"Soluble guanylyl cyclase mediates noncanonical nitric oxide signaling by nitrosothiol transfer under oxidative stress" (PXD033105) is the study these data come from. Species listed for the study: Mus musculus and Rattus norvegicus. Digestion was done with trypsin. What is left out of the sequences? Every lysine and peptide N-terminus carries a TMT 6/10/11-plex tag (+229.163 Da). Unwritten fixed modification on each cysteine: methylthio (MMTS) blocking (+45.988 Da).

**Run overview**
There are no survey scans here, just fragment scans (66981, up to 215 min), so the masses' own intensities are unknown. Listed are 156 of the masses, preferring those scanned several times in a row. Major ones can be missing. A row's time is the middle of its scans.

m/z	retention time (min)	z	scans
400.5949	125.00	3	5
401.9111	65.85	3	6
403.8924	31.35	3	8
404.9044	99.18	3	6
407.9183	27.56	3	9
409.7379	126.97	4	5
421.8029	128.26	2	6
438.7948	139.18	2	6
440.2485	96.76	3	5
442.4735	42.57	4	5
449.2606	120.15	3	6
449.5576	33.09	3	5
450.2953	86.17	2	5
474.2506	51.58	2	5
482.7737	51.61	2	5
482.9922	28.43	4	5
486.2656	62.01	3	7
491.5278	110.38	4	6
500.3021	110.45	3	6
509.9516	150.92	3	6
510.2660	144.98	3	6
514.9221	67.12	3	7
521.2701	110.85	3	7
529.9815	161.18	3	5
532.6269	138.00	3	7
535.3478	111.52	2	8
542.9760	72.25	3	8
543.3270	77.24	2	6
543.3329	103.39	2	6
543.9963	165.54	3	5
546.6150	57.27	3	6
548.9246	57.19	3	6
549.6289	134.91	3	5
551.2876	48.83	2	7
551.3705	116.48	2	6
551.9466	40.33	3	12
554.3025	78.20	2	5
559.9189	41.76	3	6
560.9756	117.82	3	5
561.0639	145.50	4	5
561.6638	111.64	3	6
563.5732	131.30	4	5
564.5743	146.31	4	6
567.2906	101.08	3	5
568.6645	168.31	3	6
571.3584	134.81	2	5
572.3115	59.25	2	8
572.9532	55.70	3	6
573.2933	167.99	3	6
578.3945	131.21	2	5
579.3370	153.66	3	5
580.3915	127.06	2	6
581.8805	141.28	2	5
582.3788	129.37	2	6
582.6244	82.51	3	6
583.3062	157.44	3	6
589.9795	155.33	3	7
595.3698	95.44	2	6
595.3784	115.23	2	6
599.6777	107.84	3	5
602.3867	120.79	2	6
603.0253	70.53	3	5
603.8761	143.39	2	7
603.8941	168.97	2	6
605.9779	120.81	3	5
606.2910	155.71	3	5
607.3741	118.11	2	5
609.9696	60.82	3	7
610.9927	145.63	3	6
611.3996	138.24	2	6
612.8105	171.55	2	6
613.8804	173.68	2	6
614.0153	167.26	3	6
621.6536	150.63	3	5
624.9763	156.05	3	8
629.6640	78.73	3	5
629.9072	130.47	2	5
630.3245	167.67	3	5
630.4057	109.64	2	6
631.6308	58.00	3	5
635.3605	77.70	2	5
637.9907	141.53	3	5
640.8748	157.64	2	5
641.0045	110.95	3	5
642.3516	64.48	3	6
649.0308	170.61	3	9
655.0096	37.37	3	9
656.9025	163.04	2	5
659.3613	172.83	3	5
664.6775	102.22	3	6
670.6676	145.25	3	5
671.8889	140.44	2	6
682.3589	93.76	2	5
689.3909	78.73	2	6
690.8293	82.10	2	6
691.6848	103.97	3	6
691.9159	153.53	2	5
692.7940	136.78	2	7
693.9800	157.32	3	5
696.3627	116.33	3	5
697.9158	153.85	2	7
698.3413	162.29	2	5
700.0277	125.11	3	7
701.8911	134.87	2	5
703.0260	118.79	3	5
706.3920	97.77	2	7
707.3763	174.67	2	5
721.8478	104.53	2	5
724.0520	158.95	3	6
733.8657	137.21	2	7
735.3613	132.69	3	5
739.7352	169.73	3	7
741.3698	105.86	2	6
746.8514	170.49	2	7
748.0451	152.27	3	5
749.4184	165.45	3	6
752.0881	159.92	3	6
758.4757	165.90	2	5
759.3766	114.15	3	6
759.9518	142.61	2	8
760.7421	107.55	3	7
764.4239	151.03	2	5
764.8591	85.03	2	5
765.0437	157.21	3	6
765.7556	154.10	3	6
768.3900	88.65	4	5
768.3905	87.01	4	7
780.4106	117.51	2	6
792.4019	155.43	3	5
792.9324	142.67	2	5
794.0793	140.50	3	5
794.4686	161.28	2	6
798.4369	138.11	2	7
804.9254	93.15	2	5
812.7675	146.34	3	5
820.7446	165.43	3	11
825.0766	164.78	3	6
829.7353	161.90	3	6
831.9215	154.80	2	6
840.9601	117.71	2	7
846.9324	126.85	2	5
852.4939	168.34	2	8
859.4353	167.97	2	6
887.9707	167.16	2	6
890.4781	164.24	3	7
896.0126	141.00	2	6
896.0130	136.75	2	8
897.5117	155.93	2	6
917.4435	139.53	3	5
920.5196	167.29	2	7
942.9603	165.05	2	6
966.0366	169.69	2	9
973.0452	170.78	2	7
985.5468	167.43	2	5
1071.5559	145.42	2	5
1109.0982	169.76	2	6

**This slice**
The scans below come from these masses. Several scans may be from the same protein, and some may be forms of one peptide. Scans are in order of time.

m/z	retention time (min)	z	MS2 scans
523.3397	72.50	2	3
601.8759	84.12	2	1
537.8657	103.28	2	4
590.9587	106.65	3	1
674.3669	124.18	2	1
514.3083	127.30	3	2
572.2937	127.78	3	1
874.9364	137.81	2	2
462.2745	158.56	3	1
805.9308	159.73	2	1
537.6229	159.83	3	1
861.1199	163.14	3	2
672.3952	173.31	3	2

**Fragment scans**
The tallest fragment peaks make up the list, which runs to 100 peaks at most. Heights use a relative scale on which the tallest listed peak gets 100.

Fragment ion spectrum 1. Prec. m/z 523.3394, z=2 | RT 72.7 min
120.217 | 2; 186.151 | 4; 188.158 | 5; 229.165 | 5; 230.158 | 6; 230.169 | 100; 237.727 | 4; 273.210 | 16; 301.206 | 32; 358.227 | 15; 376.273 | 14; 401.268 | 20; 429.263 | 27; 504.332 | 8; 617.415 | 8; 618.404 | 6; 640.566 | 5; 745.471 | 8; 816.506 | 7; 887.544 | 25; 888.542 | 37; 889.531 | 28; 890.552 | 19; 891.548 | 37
Peak assignments: 376.273: y1 | 617.415: y4 | 358.227: b2 | 429.263: b3 | 401.268: a3 | 230.169: whole tag
Peptide matches:
1. GAAALGK (confidence 80%)
Source protein: DNA polymerase delta subunit 3 (Pold3, Q9EQ28, Mus musculus), if the peptide is right

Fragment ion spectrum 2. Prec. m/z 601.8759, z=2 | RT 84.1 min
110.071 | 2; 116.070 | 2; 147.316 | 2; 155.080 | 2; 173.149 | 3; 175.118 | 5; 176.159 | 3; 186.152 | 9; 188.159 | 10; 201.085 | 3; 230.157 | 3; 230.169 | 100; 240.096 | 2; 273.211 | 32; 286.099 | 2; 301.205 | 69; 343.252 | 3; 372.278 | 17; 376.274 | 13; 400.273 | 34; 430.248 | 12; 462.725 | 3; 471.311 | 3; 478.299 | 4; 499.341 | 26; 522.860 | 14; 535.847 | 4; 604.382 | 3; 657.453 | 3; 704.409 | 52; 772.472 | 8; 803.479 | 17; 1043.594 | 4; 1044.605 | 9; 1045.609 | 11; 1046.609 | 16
Peak assignments: 376.274: y1 | 704.409: y5 | 803.479: y6 | 301.205: b1 | 400.273: b2 | 499.341: b3 | 273.211: a1 | 372.278: a2 | 155.080: int PG | 230.169: whole tag
Peptide matches:
1. AVVPGSSK (confidence 45%)
Source protein: Synergin gamma (Synrg, Q9JKC9, Rattus norvegicus), if the peptide is right

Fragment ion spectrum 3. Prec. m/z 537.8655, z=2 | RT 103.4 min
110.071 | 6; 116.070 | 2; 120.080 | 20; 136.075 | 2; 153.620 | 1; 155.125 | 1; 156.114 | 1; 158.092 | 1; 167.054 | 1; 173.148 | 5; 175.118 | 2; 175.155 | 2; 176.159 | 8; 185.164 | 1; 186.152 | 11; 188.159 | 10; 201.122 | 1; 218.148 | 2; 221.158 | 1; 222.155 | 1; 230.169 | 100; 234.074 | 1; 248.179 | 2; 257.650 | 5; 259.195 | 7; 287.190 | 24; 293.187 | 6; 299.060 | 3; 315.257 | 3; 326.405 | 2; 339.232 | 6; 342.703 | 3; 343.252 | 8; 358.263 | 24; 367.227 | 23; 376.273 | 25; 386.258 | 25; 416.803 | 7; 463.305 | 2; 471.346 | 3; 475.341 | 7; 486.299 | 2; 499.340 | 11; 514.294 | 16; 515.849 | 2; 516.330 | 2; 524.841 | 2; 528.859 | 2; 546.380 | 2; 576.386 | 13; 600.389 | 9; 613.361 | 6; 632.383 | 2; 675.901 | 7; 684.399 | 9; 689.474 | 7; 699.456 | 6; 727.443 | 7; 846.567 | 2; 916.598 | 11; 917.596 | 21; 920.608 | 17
Peak assignments: nothing assigned
Peptide matches: unknown

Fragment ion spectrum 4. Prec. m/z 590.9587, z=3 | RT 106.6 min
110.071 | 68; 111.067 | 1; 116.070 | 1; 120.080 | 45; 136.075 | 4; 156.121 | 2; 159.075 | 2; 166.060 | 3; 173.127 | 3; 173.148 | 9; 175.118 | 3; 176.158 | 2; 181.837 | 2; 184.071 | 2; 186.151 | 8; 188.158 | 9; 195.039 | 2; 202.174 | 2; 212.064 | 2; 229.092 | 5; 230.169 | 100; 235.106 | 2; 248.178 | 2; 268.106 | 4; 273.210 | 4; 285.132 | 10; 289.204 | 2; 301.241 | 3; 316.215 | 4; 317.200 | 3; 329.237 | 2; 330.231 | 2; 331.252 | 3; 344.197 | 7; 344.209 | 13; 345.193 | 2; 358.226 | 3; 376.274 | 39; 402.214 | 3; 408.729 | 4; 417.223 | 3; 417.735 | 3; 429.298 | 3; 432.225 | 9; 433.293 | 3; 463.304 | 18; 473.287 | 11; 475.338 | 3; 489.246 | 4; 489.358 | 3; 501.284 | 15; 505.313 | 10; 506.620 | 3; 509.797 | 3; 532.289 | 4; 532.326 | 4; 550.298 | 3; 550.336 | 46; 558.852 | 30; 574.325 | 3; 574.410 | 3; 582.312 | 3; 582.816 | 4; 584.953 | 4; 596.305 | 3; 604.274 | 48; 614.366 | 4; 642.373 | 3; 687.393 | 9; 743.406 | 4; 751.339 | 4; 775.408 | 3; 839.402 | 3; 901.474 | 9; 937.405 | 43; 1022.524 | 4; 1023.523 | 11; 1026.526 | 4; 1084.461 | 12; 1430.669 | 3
Peak assignments: 376.274: y1 | 463.304: y2 | 550.336: y3 | 687.393: y4 | 344.197: y4++ | 417.735: y5++ | 317.200: b1 | 432.225: b2 | 489.246: b3 | 604.274: b4 | 751.339: b5 | 937.405: b7 | 1084.461: b8 | 532.326: y3-H2O | 408.729: y5-H2O++ | 289.204: a1 | 584.953: precursor-H2O+++ | 285.132: int FH | 110.071: imm H | 120.080: imm F | 230.169: whole tag
Peptide matches:
1. SDGDFADFHSSK (confidence 99%)
Source protein: Synergin gamma (Synrg, Q9JKC9, Rattus norvegicus)

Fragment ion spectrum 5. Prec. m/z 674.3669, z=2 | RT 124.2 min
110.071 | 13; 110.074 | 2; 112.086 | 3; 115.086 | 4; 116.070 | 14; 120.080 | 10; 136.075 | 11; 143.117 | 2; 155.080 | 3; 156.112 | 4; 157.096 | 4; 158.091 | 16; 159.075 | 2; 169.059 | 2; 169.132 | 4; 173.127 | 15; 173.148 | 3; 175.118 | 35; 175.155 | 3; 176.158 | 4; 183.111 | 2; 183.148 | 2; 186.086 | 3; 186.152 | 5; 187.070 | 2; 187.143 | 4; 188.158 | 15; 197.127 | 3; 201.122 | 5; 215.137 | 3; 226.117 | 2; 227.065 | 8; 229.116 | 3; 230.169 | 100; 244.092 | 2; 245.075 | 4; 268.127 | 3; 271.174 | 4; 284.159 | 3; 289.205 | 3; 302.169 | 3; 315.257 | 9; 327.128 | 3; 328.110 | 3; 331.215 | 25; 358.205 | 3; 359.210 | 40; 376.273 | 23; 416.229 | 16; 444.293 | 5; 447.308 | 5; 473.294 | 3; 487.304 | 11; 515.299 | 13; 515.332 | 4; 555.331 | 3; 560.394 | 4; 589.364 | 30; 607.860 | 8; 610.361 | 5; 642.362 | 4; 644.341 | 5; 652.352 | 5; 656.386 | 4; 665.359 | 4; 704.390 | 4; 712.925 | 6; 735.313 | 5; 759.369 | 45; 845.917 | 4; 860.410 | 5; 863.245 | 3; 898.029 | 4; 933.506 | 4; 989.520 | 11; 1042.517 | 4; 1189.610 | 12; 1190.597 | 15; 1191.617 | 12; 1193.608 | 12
Peak assignments: 175.118: y1 | 589.364: y5 | 704.390: y6 | 989.520: y9 | 359.210: b1 | 416.229: b2 | 515.299: b3 | 644.341: b4 | 759.369: b5 | 860.410: b6 | 158.091: y1-NH3 | 271.174: y2-NH3 | 358.205: y3-NH3 | 1042.517: b8-H2O | 331.215: a1 | 487.304: a3 | 665.359: precursor-H2O++ | 284.159: int TLS-H2O | 302.169: int TLS | 112.086: imm R-NH3 | 230.169: whole tag
Peptide matches:
1. EGVEDTLSLR (confidence 99%)
Source protein: Leucine-rich repeat flightless-interacting protein 2 (Lrrfip2, Q91WK0, Mus musculus)

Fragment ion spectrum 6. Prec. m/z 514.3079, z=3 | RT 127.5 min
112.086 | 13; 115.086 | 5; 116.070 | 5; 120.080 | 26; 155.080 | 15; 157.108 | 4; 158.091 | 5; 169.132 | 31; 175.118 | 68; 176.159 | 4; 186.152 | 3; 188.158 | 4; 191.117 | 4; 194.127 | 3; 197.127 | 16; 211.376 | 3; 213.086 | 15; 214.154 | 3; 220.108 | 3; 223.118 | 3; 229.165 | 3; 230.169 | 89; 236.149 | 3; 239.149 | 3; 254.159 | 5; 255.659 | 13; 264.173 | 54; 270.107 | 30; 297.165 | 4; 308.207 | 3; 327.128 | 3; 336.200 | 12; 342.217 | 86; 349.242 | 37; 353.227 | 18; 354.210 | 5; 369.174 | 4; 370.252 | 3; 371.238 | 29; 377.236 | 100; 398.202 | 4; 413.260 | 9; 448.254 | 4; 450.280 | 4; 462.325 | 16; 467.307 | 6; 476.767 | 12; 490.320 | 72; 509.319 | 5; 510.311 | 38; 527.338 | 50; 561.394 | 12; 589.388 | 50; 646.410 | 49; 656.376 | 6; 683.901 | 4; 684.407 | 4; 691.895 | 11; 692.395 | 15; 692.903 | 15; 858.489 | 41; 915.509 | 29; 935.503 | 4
Peak assignments: 175.118: y1 | 527.338: y4 | 264.173: y4++ | 342.217: y6++ | 448.254: y8++ | 476.767: y9++ | 377.236: b1 | 490.320: b2 | 589.388: b3 | 646.410: b4 | 858.489: b6 | 915.509: b7 | 683.901: b11++ | 157.108: y1-H2O | 158.091: y1-NH3 | 413.260: y3-NH3 | 510.311: y4-NH3 | 255.659: y4-NH3++ | 935.503: y9-NH3 | 349.242: a1 | 462.325: a2 | 561.394: a3 | 155.080: int GP | 169.132: int VP-CO | 197.127: int VP | 213.086: int PD | 270.107: int GPD | 327.128: int GPDG | 353.227: int PVR | 369.174: int VGPD | 112.086: imm R-NH3 | 120.080: imm F | 230.169: whole tag | 684.407: b11++ isotope
Peptide matches:
1. FLVGPDGVPVRR (confidence 99%)
Source protein: Glutathione peroxidase 1 (Gpx1, P04041, Rattus norvegicus)

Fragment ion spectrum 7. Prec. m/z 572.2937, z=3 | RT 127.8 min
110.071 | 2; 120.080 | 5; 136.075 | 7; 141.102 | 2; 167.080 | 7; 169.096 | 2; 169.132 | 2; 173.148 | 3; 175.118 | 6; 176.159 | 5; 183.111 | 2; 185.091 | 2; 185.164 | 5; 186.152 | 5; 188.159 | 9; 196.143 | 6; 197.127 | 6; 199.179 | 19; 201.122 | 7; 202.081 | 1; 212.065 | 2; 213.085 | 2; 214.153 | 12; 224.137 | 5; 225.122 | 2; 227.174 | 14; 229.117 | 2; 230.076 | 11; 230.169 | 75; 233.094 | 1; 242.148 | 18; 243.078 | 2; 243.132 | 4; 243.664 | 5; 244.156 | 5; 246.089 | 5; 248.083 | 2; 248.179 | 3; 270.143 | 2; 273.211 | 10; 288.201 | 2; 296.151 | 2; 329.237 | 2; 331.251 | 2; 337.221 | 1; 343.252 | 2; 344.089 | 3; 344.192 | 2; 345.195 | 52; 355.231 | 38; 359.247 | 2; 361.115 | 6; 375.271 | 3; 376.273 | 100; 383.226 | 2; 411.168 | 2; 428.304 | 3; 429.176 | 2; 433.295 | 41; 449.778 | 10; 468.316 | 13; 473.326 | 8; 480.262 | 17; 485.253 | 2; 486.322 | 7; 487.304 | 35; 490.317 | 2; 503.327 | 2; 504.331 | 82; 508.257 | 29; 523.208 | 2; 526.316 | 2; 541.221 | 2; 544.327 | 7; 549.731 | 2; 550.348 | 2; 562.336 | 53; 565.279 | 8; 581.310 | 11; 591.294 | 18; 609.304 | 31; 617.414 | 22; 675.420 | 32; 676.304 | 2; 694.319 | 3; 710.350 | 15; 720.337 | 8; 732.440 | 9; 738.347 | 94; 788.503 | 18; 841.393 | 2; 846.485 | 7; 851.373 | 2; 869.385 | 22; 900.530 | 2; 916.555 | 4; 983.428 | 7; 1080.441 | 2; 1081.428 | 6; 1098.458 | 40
Peak assignments: 376.273: y1 | 504.331: y2 | 617.414: y3 | 732.440: y4 | 846.485: y5 | 345.195: b1 | 508.257: b2 | 609.304: b3 | 738.347: b4 | 869.385: b5 | 983.428: b6 | 1098.458: b7 | 359.247: y1-NH3 | 486.322: y2-H2O | 487.304: y2-NH3 | 244.156: y2-NH3++ | 591.294: b3-H2O | 720.337: b4-H2O | 851.373: b5-H2O | 1080.441: b7-H2O | 1081.428: b7-NH3 | 480.262: a2 | 581.310: a3 | 710.350: a4 | 841.393: a5 | 201.122: int DL-CO | 202.081: int ND-CO | 214.153: int LQ-CO | 229.117: int DL | 230.076: int ND | 242.148: int LQ | 246.089: int MN | 361.115: int MND | 136.075: imm Y | 230.169: whole tag
Peptide matches:
1. DYTEMNDLQK (confidence 99%)
Source protein: Glutathione peroxidase 1 (Gpx1, P04041, Rattus norvegicus)

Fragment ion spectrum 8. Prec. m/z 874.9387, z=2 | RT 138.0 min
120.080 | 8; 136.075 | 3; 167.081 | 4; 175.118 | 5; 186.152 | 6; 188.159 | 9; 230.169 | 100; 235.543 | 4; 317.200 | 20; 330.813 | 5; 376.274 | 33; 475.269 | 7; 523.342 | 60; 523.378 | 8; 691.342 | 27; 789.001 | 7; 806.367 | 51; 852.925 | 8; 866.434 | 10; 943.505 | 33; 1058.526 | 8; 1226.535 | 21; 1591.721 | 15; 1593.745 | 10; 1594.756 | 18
Peak assignments: 376.274: y1 | 523.342: y2 | 943.505: y6 | 1058.526: y7 | 317.200: b1 | 475.269: b3 | 691.342: b5 | 806.367: b6 | 1226.535: b10 | 120.080: imm F | 230.169: whole tag
Peptide matches:
1. STGTDDGFTDFK (confidence 99%)
Source protein: Synergin gamma (Synrg, Q9JKC9, Rattus norvegicus)

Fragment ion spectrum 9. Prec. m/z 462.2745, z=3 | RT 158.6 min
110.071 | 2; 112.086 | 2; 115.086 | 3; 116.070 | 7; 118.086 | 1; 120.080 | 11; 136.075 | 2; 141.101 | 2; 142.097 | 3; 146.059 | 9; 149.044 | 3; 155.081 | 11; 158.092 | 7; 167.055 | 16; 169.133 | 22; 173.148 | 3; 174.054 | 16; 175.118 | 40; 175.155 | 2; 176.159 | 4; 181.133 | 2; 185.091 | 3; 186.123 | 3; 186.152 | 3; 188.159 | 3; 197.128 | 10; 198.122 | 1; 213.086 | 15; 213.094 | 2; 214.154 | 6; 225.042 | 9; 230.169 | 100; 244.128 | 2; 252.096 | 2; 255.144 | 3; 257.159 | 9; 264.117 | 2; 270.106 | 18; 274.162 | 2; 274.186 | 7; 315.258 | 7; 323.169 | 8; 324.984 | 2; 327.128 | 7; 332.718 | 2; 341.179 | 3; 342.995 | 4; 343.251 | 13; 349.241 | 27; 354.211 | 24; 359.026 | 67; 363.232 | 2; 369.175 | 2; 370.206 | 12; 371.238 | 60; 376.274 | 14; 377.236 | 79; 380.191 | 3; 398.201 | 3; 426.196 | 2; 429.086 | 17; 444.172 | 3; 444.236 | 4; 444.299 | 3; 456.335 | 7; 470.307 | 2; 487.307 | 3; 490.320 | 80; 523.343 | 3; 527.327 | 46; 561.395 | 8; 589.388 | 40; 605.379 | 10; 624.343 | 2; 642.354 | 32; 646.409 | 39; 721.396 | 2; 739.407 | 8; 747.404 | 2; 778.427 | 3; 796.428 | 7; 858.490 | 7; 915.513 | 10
Against scan 6, this peptide measures about 156.10 Da lighter. Recurring here: that scan's b1, b2, b3, b4, b6, b7 and y1. Shifted by that mass, divided by the ion's charge: scan 6's y4 to 371.238 (y3 here), y4++ to 186.123 (y3++ here), y8++ to 370.206 (y7++ here).
Peak assignments: 175.118: y1 | 274.186: y2 | 371.238: y3 | 186.123: y3++ | 470.307: y4 | 527.327: y5 | 642.354: y6 | 739.407: y7 | 370.206: y7++ | 796.428: y8 | 377.236: b1 | 490.320: b2 | 589.388: b3 | 646.409: b4 | 858.490: b6 | 915.513: b7 | 158.092: y1-NH3 | 257.159: y2-NH3 | 354.211: y3-NH3 | 624.343: y6-H2O | 721.396: y7-H2O | 349.241: a1 | 561.395: a3 | 155.081: int GP | 169.133: int VP-CO | 185.091: int PD-CO | 197.128: int VP | 213.086: int PD | 270.106: int GPD | 327.128: int GPDG | 369.175: int VGPD | 112.086: imm R-NH3 | 120.080: imm F | 230.169: whole tag
Peptide matches:
1. FLVGPDGVPVR (confidence 99%)
Source protein: Glutathione peroxidase 1 (Gpx1, P04041, Rattus norvegicus)

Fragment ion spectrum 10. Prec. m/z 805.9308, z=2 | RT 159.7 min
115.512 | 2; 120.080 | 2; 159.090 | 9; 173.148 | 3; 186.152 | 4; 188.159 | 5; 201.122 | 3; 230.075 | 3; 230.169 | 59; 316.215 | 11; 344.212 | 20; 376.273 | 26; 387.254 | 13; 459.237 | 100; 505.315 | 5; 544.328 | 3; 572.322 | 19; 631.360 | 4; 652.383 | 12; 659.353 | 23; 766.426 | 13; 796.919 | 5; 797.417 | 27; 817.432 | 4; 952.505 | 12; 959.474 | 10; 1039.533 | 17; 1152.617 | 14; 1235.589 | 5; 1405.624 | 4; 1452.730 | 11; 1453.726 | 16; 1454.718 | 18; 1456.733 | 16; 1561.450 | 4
Peak assignments: 376.273: y1 | 505.315: y2 | 652.383: y3 | 766.426: y4 | 952.505: y5 | 1039.533: y6 | 1152.617: y7 | 344.212: b1 | 459.237: b2 | 572.322: b3 | 659.353: b4 | 959.474: b6 | 1235.589: b8 | 316.215: a1 | 544.328: a3 | 631.360: a4 | 796.919: precursor-H2O++ | 797.417: precursor-NH3++ | 201.122: int IS | 120.080: imm F | 159.090: imm W | 230.169: whole tag
Peptide matches:
1. NDISWNFEK (confidence 99%)
Source protein: Glutathione peroxidase 1 (Gpx1, P04041, Rattus norvegicus)

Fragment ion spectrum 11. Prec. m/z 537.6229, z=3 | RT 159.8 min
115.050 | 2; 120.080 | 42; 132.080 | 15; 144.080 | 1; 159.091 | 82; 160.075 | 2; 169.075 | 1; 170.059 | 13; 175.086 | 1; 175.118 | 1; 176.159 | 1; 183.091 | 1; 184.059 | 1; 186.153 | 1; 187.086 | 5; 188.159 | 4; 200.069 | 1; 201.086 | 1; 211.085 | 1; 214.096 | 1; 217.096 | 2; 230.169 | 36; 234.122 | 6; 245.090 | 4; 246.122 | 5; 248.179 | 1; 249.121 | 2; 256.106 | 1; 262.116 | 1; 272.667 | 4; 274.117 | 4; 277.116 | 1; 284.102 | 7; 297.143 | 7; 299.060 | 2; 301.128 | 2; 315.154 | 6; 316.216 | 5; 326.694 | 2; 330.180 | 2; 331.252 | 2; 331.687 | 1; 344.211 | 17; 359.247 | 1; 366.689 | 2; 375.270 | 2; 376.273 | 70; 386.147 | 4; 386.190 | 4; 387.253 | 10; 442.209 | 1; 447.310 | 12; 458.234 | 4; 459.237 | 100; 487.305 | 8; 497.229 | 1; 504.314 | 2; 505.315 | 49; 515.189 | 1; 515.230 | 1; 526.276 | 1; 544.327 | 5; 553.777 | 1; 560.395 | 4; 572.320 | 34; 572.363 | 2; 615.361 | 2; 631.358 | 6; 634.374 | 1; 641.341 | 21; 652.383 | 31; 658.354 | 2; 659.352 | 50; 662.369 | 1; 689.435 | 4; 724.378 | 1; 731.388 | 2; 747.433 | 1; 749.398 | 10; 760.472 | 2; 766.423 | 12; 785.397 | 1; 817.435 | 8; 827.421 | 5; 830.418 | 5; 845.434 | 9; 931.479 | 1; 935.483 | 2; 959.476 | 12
Same neutral mass as scan 10, in a different charge state and at about the same time. The peaks in common include that scan's b2, b3, b4, b6, y1, y2, y3 and y4.
Peak assignments: 376.273: y1 | 505.315: y2 | 652.383: y3 | 326.694: y3++ | 766.423: y4 | 344.211: b1 | 459.237: b2 | 572.320: b3 | 659.352: b4 | 845.434: b5 | 959.476: b6 | 359.247: y1-NH3 | 487.305: y2-H2O | 634.374: y3-H2O | 749.398: y4-NH3 | 935.483: y5-NH3 | 442.209: b2-NH3 | 641.341: b4-H2O | 827.421: b5-H2O | 316.216: a1 | 544.327: a3 | 631.358: a4 | 817.435: a5 | 931.479: a6 | 234.122: int NF-CO | 246.122: int SW-CO | 249.121: int FE-CO | 256.106: int SW-H2O | 262.116: int NF | 274.117: int SW | 277.116: int FE | 301.128: int WN | 120.080: imm F | 159.091: imm W | 230.169: whole tag
Peptide matches:
1. NDISWNFEK (confidence 99%)
Source protein: Glutathione peroxidase 1 (Gpx1, P04041, Rattus norvegicus)

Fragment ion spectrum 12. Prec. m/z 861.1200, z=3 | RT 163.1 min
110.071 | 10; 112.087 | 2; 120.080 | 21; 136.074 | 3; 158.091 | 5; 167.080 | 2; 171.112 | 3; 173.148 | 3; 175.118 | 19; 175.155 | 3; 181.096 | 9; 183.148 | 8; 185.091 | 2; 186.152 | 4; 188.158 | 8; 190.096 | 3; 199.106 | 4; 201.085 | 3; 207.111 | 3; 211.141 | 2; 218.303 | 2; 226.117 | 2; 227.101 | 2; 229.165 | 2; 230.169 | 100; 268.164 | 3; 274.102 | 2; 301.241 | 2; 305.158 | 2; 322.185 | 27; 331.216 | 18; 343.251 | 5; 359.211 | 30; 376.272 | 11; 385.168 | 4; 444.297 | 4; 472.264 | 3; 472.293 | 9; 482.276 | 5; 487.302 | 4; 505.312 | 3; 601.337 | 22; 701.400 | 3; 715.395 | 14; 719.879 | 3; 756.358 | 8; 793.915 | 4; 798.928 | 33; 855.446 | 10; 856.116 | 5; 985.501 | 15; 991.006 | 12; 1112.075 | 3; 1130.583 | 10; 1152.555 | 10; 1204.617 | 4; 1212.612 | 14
Peak assignments: 175.118: y1 | 322.185: y2 | 226.117: y3++ | 756.358: y6 | 1152.555: y10 | 798.928: y12++ | 991.006: y16++ | 1112.075: y18++ | 359.211: b1 | 472.293: b2 | 601.337: b3 | 985.501: b7 | 715.395: b9++ | 1130.583: b17++ | 158.091: y1-NH3 | 305.158: y2-NH3 | 331.216: a1 | 444.297: a2 | 855.446: precursor-NH3+++ | 171.112: int LG | 181.096: int PT-H2O | 183.148: int PL-CO | 199.106: int PT | 201.085: int AE | 211.141: int PL | 227.101: int EP | 268.164: int PLG | 274.102: int ADS | 385.168: int PTAD | 112.087: imm R-NH3 | 120.080: imm F | 230.169: whole tag
Peptide matches:
1. ELEPTADSKPLGESFAEFR (confidence 99%)
Source protein: Synergin gamma (Synrg, Q9JKC9, Rattus norvegicus)

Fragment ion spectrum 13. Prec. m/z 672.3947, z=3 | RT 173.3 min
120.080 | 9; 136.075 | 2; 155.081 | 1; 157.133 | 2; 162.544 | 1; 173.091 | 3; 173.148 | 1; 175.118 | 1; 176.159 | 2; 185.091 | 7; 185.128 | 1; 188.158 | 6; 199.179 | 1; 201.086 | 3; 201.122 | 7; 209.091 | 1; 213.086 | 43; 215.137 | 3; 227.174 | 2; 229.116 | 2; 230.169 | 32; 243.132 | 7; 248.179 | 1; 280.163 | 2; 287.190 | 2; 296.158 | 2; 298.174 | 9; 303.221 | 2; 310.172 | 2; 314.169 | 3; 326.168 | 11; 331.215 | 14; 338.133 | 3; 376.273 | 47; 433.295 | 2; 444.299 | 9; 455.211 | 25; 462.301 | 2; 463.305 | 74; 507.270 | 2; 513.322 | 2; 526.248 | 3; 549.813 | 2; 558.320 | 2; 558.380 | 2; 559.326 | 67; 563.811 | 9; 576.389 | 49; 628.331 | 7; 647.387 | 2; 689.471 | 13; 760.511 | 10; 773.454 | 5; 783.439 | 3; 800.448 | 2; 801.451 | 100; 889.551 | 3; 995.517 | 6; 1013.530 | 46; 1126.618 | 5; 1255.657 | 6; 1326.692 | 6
Peak assignments: 376.273: y1 | 463.305: y2 | 576.389: y3 | 689.471: y4 | 760.511: y5 | 889.551: y6 | 331.215: b1 | 444.299: b2 | 559.326: b3 | 801.451: b5 | 1013.530: b7 | 1126.618: b8 | 1255.657: b9 | 1326.692: b10 | 558.380: y3-H2O | 783.439: b5-H2O | 995.517: b7-H2O | 303.221: a1 | 773.454: a5 | 157.133: int AL-CO | 173.091: int EA-CO | 185.091: int PD-CO | 185.128: int AL | 199.179: int LL-CO | 201.086: int EA | 201.122: int LS | 213.086: int PD | 215.137: int IE-CO | 227.174: int LL | 229.116: int ID | 243.132: int IE | 296.158: int IEA-H2O | 314.169: int IEA | 326.168: int PDI | 455.211: int DIEP | 526.248: int PDIEA | 230.169: whole tag
Peptide matches:
1. TIDIEPDIEALLSK (confidence 90%)
Source protein: Glutathione peroxidase 1 (Gpx1, P04041, Rattus norvegicus)

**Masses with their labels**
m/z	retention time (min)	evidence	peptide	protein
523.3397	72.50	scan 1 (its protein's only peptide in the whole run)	GAAALGK (uncertain)	Pold3, if the peptide is right (rests on one peptide)
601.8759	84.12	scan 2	AVVPGSSK (only a guess)	Synrg, if the peptide is right
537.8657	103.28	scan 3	unknown	-
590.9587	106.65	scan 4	SDGDFADFHSSK	Synrg
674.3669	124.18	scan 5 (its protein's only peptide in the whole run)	EGVEDTLSLR	Lrrfip2 (rests on one peptide)
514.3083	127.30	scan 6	FLVGPDGVPVRR	Gpx1
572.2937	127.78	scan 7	DYTEMNDLQK	Gpx1
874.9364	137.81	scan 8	STGTDDGFTDFK	Synrg
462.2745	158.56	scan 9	FLVGPDGVPVR	Gpx1
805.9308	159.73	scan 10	NDISWNFEK	Gpx1
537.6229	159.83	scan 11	NDISWNFEK	Gpx1
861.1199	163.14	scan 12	ELEPTADSKPLGESFAEFR	Synrg
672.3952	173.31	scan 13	TIDIEPDIEALLSK	Gpx1

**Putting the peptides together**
- Scans 4, 8 and 12: 3 peptides of Synergin gamma (Synrg, Q9JKC9, Rattus norvegicus). These scans cover residues 640-670 and 864-875 of its 1329 residues. Scan 2 may belong here too.
- Scans 6, 7, 9, 10, 11 and 13: 5 peptides of Glutathione peroxidase 1 (Gpx1, P04041, Rattus norvegicus). These scans cover residues 53-62, 156-176 and 183-196 of its 201 residues.